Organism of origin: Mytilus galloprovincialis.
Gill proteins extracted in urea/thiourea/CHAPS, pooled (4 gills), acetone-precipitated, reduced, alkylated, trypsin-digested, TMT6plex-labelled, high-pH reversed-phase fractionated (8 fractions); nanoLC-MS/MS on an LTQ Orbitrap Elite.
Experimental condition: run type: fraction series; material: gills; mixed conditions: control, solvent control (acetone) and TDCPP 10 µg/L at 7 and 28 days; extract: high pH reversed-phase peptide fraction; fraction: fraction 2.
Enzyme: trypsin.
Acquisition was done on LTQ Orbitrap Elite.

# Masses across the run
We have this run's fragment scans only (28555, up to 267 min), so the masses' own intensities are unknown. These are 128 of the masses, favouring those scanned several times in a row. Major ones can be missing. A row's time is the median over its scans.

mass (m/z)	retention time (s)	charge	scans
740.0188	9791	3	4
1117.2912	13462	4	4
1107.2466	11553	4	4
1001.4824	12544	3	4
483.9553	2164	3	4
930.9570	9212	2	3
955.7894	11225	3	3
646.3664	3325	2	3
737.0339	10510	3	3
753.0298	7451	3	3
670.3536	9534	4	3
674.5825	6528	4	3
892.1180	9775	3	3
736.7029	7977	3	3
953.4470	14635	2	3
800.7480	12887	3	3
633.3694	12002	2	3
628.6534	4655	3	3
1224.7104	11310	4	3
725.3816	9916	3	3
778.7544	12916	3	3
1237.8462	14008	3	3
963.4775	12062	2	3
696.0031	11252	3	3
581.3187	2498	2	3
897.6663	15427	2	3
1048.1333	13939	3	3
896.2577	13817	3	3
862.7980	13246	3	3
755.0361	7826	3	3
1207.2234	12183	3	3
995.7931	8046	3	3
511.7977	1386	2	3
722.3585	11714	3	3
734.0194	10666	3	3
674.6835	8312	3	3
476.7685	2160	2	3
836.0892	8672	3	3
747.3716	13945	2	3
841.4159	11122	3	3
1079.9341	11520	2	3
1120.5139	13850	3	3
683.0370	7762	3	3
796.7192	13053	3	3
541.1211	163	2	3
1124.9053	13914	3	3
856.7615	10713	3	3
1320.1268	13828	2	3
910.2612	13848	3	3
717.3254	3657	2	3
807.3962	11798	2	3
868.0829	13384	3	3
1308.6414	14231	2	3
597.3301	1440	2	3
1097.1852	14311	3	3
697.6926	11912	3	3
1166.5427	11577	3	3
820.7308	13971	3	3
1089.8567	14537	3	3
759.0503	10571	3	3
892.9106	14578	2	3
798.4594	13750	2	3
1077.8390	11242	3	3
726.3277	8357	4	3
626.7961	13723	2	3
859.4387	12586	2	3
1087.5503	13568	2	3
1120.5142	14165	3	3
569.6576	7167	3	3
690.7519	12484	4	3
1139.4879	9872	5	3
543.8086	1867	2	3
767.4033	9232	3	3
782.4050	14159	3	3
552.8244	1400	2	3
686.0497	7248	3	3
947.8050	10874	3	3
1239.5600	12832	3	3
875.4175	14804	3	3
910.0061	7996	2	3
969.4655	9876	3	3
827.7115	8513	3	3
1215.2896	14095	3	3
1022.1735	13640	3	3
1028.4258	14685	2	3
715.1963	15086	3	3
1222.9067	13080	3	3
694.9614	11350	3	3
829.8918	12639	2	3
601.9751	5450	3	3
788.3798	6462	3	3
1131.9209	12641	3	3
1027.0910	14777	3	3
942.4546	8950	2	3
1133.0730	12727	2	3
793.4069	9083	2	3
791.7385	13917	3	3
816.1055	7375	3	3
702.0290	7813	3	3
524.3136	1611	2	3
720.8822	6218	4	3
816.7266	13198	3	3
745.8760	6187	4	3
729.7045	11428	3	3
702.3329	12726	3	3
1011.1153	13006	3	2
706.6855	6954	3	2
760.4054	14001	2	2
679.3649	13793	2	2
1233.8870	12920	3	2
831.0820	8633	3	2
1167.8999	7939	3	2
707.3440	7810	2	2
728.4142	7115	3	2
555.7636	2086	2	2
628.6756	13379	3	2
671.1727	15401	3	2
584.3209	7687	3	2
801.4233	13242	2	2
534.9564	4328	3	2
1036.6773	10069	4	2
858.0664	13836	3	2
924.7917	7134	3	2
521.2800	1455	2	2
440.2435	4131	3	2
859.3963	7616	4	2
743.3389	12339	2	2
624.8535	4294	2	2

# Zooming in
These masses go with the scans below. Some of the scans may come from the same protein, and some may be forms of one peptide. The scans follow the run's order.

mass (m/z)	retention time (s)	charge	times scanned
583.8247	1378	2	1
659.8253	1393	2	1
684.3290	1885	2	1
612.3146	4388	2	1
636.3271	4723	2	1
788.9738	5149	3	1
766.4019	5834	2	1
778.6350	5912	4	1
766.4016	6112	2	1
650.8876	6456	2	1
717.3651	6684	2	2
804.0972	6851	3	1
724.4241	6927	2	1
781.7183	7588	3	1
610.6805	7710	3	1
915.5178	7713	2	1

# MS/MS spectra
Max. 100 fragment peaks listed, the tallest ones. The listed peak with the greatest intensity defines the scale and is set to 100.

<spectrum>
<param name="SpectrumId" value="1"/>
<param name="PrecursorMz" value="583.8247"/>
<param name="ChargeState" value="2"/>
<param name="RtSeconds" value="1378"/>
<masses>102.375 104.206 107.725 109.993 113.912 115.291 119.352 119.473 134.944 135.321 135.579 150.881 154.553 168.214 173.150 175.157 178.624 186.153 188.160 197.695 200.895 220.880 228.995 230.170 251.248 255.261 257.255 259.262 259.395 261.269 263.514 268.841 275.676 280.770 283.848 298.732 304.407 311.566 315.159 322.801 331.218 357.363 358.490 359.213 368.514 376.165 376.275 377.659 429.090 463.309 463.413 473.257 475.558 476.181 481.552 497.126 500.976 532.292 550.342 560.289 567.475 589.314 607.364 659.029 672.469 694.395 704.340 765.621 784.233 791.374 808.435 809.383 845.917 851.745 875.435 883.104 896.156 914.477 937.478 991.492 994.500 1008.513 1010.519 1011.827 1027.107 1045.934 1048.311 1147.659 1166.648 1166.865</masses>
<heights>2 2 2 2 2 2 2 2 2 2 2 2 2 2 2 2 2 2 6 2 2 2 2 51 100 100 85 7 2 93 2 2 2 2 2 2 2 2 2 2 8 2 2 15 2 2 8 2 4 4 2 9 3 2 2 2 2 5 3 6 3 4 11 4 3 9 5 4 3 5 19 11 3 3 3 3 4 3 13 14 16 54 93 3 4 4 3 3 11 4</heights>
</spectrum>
Marked peaks:
- 230.170: whole tag
- 331.218: a(1)
- 359.213: b(1)
- 376.275: y(1)
- 463.309: y(2)
- 473.257: b(2)
- 532.292: a(3)
- 550.342: y(3)
- 560.289: b(3)
- 607.364: y(4)
- 694.395: y(5)
- 704.340: b(5)
- 791.374: b(6)
- 808.435: y(6)
- 1166.648: prec
Top hit: [+229.1629]-ENSGSSK[+229.1629]
Conf.: 90%

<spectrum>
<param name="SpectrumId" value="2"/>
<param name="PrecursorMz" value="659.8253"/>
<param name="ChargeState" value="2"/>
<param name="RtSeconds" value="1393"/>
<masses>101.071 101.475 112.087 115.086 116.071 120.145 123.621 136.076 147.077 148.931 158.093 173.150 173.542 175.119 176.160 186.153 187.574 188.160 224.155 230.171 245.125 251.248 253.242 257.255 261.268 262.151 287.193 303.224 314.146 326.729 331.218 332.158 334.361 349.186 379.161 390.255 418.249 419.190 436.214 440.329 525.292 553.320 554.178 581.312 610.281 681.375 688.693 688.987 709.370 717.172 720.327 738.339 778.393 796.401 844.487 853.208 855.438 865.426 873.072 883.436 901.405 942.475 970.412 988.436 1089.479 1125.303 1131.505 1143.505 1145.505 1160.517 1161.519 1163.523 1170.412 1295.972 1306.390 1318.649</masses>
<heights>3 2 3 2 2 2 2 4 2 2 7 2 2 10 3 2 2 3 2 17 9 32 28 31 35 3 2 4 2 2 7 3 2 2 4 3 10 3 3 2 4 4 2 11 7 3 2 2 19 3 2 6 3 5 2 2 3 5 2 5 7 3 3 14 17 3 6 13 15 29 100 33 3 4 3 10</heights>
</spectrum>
Marked peaks:
- 101.071: Imm-Q
- 112.087: Imm-R-NH3
- 136.076: Imm-Y
- 158.093: y(1)-NH3
- 175.119: y(1)
- 230.171: whole tag
- 245.125: y(2)-NH3
- 262.151: y(2)
- 303.224: a(1)
- 331.218: b(1)
- 332.158: y(3)-NH3
- 349.186: y(3)
- 379.161: int SYQ
- 390.255: a(2)
- 418.249: b(2)
- 419.190: y(4)-NH3
- 436.214: y(4)
- 553.320: a(3)
- 581.312: b(3)
- 610.281: y(6)
- 681.375: a(4)
- 709.370: b(4)
- 720.327: y(7)-H2O
- 738.339: y(7)
- 778.393: b(5)-H2O
- 796.401: b(5)
- 855.438: a(6)
- 865.426: b(6)-H2O
- 883.436: b(6)
- 901.405: y(8)
- 970.412: y(9)-H2O
- 988.436: y(9)
- 1318.649: prec
Top hit: [+229.1629]-TSYQSSSSSR
Conf.: 99%

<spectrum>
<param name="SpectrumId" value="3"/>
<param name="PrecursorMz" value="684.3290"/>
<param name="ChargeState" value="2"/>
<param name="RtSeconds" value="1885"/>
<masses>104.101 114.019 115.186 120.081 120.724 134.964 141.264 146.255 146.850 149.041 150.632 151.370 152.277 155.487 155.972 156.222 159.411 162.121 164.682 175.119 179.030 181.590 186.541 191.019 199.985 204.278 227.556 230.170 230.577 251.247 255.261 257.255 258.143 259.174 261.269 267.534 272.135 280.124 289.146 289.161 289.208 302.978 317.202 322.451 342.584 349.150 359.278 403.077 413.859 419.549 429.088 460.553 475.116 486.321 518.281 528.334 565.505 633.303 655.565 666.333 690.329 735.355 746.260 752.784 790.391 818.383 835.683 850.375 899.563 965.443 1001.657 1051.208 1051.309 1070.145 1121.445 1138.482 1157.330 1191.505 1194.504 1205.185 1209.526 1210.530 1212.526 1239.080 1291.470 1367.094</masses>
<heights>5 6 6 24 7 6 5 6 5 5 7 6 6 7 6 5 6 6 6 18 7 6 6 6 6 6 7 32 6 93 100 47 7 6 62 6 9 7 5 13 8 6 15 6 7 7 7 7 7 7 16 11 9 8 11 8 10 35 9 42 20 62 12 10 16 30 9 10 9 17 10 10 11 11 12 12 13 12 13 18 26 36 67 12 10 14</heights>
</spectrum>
Marked peaks:
- 120.081: Imm-F
- 175.119: y(1)
- 230.170: whole tag
- 272.135: y(2)-NH3
- 289.161: y(2)
- 289.208: a(1)
- 317.202: b(1)
- 518.281: b(4)
- 633.303: b(5)
- 690.329: b(6)
- 735.355: y(6)
- 790.391: a(7)
- 818.383: b(7)
- 850.375: y(7)
- 965.443: b(8)
Top hit: [+229.1629]-SSGGDGQFNNR
Conf.: 99%

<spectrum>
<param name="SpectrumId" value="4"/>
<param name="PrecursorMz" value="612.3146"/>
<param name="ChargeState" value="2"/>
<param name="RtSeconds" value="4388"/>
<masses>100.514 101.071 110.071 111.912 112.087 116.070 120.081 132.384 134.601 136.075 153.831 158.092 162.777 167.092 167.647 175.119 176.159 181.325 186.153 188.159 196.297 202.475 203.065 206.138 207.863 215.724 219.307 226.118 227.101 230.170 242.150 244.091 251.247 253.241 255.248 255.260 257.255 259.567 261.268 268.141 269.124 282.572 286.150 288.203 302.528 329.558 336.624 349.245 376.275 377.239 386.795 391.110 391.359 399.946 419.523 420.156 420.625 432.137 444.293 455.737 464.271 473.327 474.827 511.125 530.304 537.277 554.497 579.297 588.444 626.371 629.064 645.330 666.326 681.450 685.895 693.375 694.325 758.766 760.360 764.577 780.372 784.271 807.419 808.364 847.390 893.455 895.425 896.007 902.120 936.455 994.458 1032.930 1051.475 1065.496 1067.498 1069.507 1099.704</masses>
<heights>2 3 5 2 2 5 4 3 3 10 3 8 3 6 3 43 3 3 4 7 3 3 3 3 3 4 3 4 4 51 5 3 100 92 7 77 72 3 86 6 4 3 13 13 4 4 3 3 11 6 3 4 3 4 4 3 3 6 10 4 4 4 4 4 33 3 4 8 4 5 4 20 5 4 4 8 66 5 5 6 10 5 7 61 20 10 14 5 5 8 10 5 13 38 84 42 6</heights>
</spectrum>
Marked peaks:
- 101.071: Imm-Q
- 112.087: Imm-R-NH3
- 120.081: Imm-F
- 158.092: y(1)-NH3
- 175.119: y(1)
- 230.170: whole tag
- 286.150: y(2)-NH3
- 349.245: a(1)
- 377.239: b(1)
- 432.137: int SN[+0.9840]DN
- 464.271: b(2)
- 530.304: y(4)
- 579.297: b(3)
- 645.330: y(5)
- 666.326: a(4)
- 694.325: b(4)
- 760.360: y(6)
- 780.372: a(5)
- 808.364: b(5)
- 847.390: y(7)
Top hit: [+229.1629]-FSN[+0.9840]DNIQR
Conf.: 99%

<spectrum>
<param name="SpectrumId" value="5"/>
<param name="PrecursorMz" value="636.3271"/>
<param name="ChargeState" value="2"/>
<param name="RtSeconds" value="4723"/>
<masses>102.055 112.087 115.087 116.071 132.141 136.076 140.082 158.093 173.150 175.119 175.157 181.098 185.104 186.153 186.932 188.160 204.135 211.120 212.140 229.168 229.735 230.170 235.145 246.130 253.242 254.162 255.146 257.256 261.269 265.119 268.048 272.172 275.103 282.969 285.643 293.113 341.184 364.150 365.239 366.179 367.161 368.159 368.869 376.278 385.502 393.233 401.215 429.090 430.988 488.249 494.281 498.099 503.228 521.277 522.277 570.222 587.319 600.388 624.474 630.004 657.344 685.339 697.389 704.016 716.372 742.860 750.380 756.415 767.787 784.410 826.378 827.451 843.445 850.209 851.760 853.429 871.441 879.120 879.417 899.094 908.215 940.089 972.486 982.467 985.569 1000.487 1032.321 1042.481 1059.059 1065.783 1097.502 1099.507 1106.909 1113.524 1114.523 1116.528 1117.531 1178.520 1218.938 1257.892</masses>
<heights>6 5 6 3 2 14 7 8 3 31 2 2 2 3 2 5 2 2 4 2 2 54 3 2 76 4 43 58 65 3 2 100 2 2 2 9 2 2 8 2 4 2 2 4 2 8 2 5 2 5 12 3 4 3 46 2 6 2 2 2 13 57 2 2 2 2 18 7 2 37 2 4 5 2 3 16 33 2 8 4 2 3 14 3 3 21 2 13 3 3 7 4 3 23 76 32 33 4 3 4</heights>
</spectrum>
Marked peaks:
- 102.055: Imm-E
- 112.087: Imm-R-NH3
- 136.076: Imm-Y
- 158.093: y(1)-NH3
- 175.119: y(1)
- 230.170: whole tag
- 254.162: y(2)-H2O
- 255.146: y(2)-NH3
- 265.119: int EY-CO
- 272.172: y(2)
- 275.103: int EY-H2O
- 293.113: int EY
- 365.239: a(1)
- 393.233: b(1)
- 401.215: y(3)
- 488.249: y(4)
- 494.281: a(2)
- 522.277: b(2)
- 587.319: y(5)
- 657.344: a(3)
- 685.339: b(3)
- 750.380: y(6)
- 756.415: a(4)
- 784.410: b(4)
- 843.445: a(5)
- 853.429: b(5)-H2O
- 871.441: b(5)
- 879.417: y(7)
- 972.486: a(6)
- 982.467: b(6)-H2O
- 1000.487: b(6)
Top hit: [+229.1629]-YEYVSEPR
Conf.: 99%

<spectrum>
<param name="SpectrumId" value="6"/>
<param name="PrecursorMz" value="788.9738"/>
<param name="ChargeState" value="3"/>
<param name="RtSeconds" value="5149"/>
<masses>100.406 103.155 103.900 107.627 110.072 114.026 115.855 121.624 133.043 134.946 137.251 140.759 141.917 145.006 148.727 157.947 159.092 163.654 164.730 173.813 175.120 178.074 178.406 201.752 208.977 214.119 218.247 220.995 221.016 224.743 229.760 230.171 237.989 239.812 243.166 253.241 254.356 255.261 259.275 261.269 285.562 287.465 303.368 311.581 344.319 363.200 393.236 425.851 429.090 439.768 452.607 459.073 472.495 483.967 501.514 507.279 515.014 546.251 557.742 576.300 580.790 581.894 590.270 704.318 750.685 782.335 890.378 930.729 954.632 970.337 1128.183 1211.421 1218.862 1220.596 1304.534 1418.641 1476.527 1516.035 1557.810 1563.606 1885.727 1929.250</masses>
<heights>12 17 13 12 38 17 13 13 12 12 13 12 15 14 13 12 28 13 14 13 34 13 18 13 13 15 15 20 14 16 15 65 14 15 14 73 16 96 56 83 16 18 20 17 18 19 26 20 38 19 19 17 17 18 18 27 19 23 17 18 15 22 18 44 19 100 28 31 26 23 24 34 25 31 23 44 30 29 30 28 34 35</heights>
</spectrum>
Marked peaks:
- 133.043: Imm-C(cam)
- 159.092: Imm-W
- 175.120: y(1)
- 230.171: whole tag
- 393.236: b(1)
- 507.279: b(2)
- 590.270: y(5)
- 704.318: y(6)
- 782.335: b(4)
Top hit: [+229.1629]-YNC[+57.0215]DC[+57.0215]NC[+57.0215]DGSWNC[+57.0215]PASR
Conf.: 90%

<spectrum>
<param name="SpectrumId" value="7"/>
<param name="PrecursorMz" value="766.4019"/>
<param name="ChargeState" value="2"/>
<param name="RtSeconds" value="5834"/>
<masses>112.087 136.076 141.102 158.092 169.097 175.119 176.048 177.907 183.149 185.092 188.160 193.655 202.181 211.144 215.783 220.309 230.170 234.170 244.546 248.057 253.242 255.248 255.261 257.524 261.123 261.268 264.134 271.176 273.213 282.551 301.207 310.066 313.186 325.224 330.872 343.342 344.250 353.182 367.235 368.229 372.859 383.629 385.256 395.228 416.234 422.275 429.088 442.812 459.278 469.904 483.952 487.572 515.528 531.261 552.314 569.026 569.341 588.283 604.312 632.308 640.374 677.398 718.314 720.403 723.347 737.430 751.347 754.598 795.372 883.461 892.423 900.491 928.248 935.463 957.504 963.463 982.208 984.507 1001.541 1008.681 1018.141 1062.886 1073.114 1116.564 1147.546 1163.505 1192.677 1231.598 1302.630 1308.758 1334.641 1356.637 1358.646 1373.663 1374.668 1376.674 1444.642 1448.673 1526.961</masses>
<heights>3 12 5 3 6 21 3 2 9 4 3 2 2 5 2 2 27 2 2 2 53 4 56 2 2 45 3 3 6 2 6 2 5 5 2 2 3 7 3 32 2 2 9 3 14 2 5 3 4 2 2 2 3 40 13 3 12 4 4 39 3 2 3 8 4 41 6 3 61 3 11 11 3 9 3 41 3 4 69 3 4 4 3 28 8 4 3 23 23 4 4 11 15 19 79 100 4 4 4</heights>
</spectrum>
Marked peaks:
- 112.087: Imm-R-NH3
- 136.076: Imm-Y
- 141.102: int PA-CO
- 158.092: y(1)-NH3
- 169.097: int PA
- 175.119: y(1)
- 183.149: int PL-CO
- 185.092: int PS
- 211.144: int PL
- 230.170: whole tag
- 261.123: int YP
- 271.176: y(2)-NH3
- 273.213: a(1)
- 301.207: b(1)
- 353.182: int PAPS
- 368.229: y(3)-NH3
- 385.256: y(3)
- 395.228: int PSPL
- 416.234: b(2)
- 531.261: b(3)
- 552.314: y(5)-NH3
- 569.341: y(5)
- 604.312: a(4)
- 632.308: b(4)
- 640.374: y(6)
- 720.403: y(7)-NH3
- 737.430: y(7)
- 795.372: b(5)
- 883.461: y(8)-NH3
- 892.423: b(6)
- 900.491: y(8)
- 935.463: a(7)
- 963.463: b(7)
- 984.507: y(9)-NH3
- 1001.541: y(9)
- 1116.564: y(10)
- 1147.546: b(9)
- 1231.598: y(11)
Top hit: [+229.1629]-AN[+0.9840]DTYPAPSPLR
Conf.: 99%

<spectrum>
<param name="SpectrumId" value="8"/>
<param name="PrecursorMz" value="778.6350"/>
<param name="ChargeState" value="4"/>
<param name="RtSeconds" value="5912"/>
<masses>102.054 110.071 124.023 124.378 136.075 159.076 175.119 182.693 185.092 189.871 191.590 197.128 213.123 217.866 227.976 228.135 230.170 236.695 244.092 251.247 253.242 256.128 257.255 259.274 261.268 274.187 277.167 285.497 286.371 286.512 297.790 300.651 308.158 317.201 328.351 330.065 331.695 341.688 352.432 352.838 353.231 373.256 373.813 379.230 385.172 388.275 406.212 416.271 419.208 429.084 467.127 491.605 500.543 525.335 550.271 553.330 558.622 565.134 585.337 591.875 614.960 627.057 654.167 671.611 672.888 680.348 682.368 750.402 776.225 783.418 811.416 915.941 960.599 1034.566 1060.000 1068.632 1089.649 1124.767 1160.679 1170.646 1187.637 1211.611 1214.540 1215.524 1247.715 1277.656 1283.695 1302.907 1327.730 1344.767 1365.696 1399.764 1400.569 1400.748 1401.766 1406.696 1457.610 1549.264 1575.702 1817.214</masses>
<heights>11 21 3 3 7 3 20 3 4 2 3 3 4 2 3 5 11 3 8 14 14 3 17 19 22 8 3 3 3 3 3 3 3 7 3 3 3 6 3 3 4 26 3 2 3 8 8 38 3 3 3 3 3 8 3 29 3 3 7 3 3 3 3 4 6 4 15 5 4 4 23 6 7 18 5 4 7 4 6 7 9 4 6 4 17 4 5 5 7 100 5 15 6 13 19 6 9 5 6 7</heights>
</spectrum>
Marked peaks:
- 102.054: Imm-E
- 110.071: Imm-H
- 136.075: Imm-Y
- 175.119: y(1)
- 230.170: whole tag
- 244.092: int EGG
- 274.187: y(2)
- 277.167: b(3)++
- 317.201: b(1)
- 341.688: b(4)++
- 353.231: int PVR
- 373.256: y(3)
- 388.275: a(2)
- 406.212: b(5)++
- 416.271: b(2)
- 525.335: a(3)
- 553.330: b(3)
- 585.337: y(5)
- 682.368: b(4)
- 783.418: a(5)
- 811.416: b(5)
- 1034.566: y(9)-NH3
- 1277.656: y(11)-NH3
- 1406.696: y(12)-NH3
Top hit: [+229.1629]-SVHEEIASAEGGEYENEPVRNPDVVR
Conf.: 90%

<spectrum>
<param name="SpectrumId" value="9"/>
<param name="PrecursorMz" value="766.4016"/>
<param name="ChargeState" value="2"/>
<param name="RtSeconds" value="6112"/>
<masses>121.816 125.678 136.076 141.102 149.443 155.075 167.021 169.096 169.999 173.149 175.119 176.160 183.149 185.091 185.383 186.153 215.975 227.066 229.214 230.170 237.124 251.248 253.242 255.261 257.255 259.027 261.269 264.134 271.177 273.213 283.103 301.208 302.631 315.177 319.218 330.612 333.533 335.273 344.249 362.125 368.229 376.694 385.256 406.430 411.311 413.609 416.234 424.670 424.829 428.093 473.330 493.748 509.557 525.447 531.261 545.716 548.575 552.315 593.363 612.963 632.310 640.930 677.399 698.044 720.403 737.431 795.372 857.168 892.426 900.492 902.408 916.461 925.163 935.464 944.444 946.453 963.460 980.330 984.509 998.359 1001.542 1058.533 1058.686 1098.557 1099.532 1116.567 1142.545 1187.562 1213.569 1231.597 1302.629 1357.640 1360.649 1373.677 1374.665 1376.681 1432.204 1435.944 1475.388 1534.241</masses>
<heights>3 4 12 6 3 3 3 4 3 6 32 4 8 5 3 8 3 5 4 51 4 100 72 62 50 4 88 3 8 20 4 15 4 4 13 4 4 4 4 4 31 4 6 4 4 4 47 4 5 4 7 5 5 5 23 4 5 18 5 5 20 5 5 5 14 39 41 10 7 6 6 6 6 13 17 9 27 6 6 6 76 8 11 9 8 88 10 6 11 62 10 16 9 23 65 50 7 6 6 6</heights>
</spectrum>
Same precursor as scan 7, but 5 min later. Recurring here: that scan's b(7), y(1), y(3), y(7), y(8), y(9), y(10) and y(11).
Marked peaks:
- 136.076: Imm-Y
- 141.102: int PA-CO
- 169.096: int PA
- 175.119: y(1)
- 185.091: int PS
- 230.170: whole tag
- 271.177: y(2)-NH3
- 273.213: a(1)
- 301.208: b(1)
- 368.229: y(3)-NH3
- 385.256: y(3)
- 416.234: b(2)
- 531.261: b(3)
- 552.315: y(5)-NH3
- 632.310: b(4)
- 720.403: y(7)-NH3
- 737.431: y(7)
- 795.372: b(5)
- 892.426: b(6)
- 900.492: y(8)
- 935.464: a(7)
- 963.460: b(7)
- 984.509: y(9)-NH3
- 1001.542: y(9)
- 1098.557: y(10)-H2O
- 1099.532: y(10)-NH3
- 1116.567: y(10)
- 1231.597: y(11)
Top hit: [+229.1629]-AN[+0.9840]DTYPAPSPLR
Conf.: 99%

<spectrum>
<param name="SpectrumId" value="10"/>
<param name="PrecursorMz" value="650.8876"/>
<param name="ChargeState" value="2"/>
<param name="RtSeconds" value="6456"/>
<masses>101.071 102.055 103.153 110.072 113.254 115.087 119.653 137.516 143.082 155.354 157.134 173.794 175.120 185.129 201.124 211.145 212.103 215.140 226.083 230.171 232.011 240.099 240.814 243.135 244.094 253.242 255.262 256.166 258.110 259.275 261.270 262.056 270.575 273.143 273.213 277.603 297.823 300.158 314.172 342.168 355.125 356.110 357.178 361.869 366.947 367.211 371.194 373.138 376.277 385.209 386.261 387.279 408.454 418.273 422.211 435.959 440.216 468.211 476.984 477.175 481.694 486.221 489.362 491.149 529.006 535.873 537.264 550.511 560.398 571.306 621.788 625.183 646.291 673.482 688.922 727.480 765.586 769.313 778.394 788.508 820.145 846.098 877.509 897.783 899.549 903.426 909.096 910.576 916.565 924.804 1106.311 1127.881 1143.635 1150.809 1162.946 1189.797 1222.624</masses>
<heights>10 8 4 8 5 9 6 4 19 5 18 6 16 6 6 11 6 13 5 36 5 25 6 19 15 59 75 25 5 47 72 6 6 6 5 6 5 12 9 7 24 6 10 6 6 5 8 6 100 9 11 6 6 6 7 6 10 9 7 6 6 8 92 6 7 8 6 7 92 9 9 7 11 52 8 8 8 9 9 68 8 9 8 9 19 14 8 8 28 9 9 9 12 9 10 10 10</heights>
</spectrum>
Marked peaks:
- 101.071: Imm-Q
- 102.055: Imm-E
- 115.087: a(2)
- 143.082: b(2)
- 230.171: whole tag
- 256.166: b(3)
- 300.158: int DLA
- 314.172: int ALE
- 355.125: int EQD-H2O
- 357.178: int QDL
- 371.194: int LEQ
- 373.138: int EQD
- 376.277: y(1)
- 385.209: b(4)
- 486.221: int LEQD
- 489.362: y(2)
- 560.398: y(3)
- 673.482: y(4)
- 788.508: y(5)
- 899.549: y(6)-NH3
- 916.565: y(6)
Top hit: AALEQDLAIK[+229.1629]
Conf.: 99%

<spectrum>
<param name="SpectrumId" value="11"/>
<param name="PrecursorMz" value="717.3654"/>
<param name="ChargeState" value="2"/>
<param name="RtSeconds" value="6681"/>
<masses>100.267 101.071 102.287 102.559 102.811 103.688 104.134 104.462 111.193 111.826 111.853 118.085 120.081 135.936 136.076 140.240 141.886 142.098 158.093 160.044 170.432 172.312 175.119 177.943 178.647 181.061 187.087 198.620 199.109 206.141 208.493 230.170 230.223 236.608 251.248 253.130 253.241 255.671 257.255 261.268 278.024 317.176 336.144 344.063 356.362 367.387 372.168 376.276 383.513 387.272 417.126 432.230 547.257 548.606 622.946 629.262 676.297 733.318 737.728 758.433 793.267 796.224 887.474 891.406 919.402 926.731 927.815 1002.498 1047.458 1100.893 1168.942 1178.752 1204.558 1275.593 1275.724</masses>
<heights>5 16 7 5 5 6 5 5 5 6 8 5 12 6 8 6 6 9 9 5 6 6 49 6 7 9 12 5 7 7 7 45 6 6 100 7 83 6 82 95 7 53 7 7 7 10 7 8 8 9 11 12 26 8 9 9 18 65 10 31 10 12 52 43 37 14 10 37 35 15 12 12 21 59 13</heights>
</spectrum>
Marked peaks:
- 101.071: Imm-Q
- 158.093: y(1)-NH3
- 175.119: y(1)
- 230.170: whole tag
- 372.168: int GWQ
- 387.272: y(3)
- 417.126: int DDEG
- 432.230: b(2)
- 547.257: b(3)
- 676.297: b(4)
- 733.318: b(5)
- 758.433: y(6)
- 887.474: y(7)
- 891.406: a(6)
- 919.402: b(6)
- 1002.498: y(8)
- 1047.458: b(7)
Top hit: [+229.1629]-SDDEGWQIVR
Conf.: 99%

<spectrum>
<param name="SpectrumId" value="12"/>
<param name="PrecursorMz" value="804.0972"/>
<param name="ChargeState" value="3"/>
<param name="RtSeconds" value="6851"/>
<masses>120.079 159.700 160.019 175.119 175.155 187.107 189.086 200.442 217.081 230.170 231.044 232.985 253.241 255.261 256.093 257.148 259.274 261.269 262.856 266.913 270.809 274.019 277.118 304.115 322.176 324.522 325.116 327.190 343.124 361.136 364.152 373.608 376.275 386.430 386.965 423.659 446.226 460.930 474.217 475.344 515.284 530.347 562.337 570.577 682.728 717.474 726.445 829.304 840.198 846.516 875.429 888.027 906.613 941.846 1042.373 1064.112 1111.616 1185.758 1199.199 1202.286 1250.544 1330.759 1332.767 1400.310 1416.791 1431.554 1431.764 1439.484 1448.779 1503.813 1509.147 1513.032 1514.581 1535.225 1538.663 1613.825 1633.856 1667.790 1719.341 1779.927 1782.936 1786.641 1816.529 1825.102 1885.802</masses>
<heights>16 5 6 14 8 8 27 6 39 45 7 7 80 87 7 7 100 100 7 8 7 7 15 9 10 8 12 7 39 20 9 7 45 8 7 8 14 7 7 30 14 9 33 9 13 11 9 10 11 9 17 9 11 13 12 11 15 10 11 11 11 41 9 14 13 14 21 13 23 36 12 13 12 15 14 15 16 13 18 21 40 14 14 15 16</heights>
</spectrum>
Marked peaks:
- 120.079: Imm-F
- 189.086: a(2)
- 217.081: b(2)
- 230.170: whole tag
- 304.115: b(3)
- 343.124: b(4)-H2O
- 361.136: b(4)
- 376.275: y(1)
- 446.226: a(5)
- 474.217: b(5)
- 475.344: y(2)
- 717.474: y(4)
- 846.516: y(5)
- 1185.758: y(6)-H2O
Top hit: SESGIFESSPEGK[+229.1629]EEIVK[+229.1629]
Conf.: 90%

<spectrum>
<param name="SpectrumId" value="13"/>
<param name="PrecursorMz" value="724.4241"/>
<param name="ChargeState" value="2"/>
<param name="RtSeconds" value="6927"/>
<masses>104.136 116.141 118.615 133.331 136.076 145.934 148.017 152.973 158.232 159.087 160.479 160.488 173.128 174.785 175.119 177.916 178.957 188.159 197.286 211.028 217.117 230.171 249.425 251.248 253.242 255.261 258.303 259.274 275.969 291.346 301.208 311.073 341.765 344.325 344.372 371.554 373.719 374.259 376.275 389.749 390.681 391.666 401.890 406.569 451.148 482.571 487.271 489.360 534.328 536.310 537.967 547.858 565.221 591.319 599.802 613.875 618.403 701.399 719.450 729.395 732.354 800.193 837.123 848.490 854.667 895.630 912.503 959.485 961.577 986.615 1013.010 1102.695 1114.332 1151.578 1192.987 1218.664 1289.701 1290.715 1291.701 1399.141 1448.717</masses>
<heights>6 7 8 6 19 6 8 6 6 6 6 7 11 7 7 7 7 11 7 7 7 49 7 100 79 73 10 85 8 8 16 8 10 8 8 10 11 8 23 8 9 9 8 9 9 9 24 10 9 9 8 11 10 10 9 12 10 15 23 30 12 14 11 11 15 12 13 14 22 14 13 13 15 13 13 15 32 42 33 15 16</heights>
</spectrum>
Marked peaks:
- 230.171: whole tag
- 301.208: b(1)
- 376.275: y(1)
- 487.271: b(3)
- 489.360: y(2)
- 618.403: y(3)
- 701.399: a(5)
- 719.450: y(4)
- 729.395: b(5)
- 848.490: y(5)
- 959.485: b(7)
- 961.577: y(6)
Top hit: [+229.1629]-AADLETELK[+229.1629]
Conf.: 90%

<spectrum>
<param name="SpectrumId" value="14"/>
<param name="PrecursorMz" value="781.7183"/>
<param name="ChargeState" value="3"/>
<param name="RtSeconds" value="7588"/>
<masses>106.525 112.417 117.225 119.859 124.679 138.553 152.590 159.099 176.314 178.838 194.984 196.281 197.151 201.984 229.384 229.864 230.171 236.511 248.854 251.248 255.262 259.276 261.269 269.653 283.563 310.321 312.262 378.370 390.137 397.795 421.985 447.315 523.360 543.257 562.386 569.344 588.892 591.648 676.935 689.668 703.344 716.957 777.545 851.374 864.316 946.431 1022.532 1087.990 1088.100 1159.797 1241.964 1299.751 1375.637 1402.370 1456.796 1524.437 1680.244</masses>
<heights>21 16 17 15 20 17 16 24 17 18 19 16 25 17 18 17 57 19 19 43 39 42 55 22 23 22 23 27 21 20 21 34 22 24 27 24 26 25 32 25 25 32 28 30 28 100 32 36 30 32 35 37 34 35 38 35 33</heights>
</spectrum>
Marked peaks:
- 230.171: whole tag
- 447.315: y(2)
- 703.344: b(5)
- 946.431: b(8)
- 1022.532: y(7)
Top hit: [+229.1629]-EGEASAGDVEFPEEGYAK[+229.1629]
Conf.: 60%

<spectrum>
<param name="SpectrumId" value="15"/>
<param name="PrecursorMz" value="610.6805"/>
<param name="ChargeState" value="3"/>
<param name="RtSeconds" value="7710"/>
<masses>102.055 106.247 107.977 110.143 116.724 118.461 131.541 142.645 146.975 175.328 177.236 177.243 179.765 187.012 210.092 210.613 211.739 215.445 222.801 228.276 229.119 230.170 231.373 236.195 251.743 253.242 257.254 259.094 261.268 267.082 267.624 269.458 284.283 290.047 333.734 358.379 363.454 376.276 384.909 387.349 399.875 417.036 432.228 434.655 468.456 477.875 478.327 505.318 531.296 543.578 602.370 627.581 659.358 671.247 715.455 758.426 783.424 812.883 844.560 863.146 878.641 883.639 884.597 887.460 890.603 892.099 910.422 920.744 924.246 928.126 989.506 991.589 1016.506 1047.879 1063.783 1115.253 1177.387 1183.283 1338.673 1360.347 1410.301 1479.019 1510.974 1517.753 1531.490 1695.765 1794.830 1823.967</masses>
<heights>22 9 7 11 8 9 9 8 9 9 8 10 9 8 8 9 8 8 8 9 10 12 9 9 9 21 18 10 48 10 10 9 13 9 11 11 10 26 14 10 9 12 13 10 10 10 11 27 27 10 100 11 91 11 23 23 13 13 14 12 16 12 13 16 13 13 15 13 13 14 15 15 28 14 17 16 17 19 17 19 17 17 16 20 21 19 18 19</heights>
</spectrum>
Marked peaks:
- 102.055: Imm-E
- 230.170: whole tag
- 376.276: y(1)
- 432.228: b(2)
- 505.318: y(2)
- 531.296: b(3)
- 602.370: y(3)
- 659.358: b(4)
- 715.455: y(4)
- 758.426: b(5)
- 887.460: b(6)
- 1016.506: b(7)
Top hit: [+229.1629]-SDVQVEEVLPEK[+229.1629]
Conf.: 99%

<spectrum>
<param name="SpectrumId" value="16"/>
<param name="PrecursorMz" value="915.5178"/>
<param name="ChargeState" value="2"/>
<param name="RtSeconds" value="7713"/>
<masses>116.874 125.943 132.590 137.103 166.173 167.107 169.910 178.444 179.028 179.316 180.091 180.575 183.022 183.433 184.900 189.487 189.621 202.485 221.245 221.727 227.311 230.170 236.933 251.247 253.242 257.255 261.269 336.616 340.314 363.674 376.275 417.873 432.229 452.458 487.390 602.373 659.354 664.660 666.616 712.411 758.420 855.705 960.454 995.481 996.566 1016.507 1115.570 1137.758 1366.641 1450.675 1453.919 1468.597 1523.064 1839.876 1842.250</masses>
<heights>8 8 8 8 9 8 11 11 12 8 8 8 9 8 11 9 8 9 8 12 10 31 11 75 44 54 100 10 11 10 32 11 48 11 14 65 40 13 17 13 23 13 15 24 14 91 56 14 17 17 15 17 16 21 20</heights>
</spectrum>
The same neutral mass as scan 15, in a different charge state and at about the same time. Shared peaks include scan 15's b(2), b(4), b(5), b(7), y(1) and y(3).
Marked peaks:
- 230.170: whole tag
- 376.275: y(1)
- 432.229: b(2)
- 602.373: y(3)
- 659.354: b(4)
- 758.420: b(5)
- 1016.507: b(7)
- 1115.570: b(8)
Top hit: [+229.1629]-SDVQVEEVLPEK[+229.1629]
Conf.: 99%

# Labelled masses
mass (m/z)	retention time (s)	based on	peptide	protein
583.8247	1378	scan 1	[+229.1629]-ENSGSSK[+229.1629]	Elongation factor 1-delta (A0A8B6E013)
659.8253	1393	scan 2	[+229.1629]-TSYQSSSSSR	Uncharacterized protein (A0A8B6E647)
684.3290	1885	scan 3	[+229.1629]-SSGGDGQFNNR	Elongation factor 1-delta (A0A8B6E013)
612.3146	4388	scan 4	[+229.1629]-FSN[+0.9840]DNIQR	Tektin (A0A8B6GHQ1)
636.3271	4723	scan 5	[+229.1629]-YEYVSEPR	LIM zinc-binding domain-containing protein (A0A8B6GV25)
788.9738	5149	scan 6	[+229.1629]-YNC[+57.0215]DC[+57.0215]NC[+57.0215]DGSWNC[+57.0215]PASR	Uncharacterized protein (A0A8B6E647)
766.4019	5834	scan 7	[+229.1629]-AN[+0.9840]DTYPAPSPLR	Tektin (A0A8B6GHQ1)
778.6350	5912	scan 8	[+229.1629]-SVHEEIASAEGGEYENEPVRNPDVVR	LIM zinc-binding domain-containing protein (A0A8B6GV25)
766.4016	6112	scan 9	[+229.1629]-AN[+0.9840]DTYPAPSPLR	Tektin (A0A8B6GHQ1)
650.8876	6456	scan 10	AALEQDLAIK[+229.1629]	Tektin (A0A8B6GHQ1)
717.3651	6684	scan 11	[+229.1629]-SDDEGWQIVR	Uncharacterized protein (A0A8B6C256)
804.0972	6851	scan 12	SESGIFESSPEGK[+229.1629]EEIVK[+229.1629]	LIM zinc-binding domain-containing protein (A0A8B6GV25)
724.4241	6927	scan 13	[+229.1629]-AADLETELK[+229.1629]	Pre-mRNA-processing factor 6 (A0A8B6GAM7)
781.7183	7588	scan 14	[+229.1629]-EGEASAGDVEFPEEGYAK[+229.1629] (uncertain)	LIM zinc-binding domain-containing protein (A0A8B6GV25), if the peptide is right
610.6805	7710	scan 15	[+229.1629]-SDVQVEEVLPEK[+229.1629]	LIM zinc-binding domain-containing protein (A0A8B6GV25)
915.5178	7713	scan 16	[+229.1629]-SDVQVEEVLPEK[+229.1629]	LIM zinc-binding domain-containing protein (A0A8B6GV25)

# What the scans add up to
- Scans 1 and 3: 2 peptides of Elongation factor 1-delta (MGAL_10B031759, A0A8B6E013). These scans cover residues 37-43 and 68-78 of its 263 residues.
- Scans 2 and 6: 2 peptides of Uncharacterized protein (MGAL_10B054671, A0A8B6E647). These scans cover residues 91-100 and 1485-1501 of its 2322 residues.
- Scans 4, 7, 9 and 10: 3 peptides of Tektin (MGAL_10B026084, A0A8B6GHQ1). These scans cover residues 73-84, 355-362 and 505-514 of its 541 residues.
- Scans 5, 8, 12, 15 and 16: 4 peptides of LIM zinc-binding domain-containing protein (MGAL_10B005440, A0A8B6GV25). These scans cover residues 62-87, 216-223 and 278-307 of its 700 residues. Scan 14 may belong here too.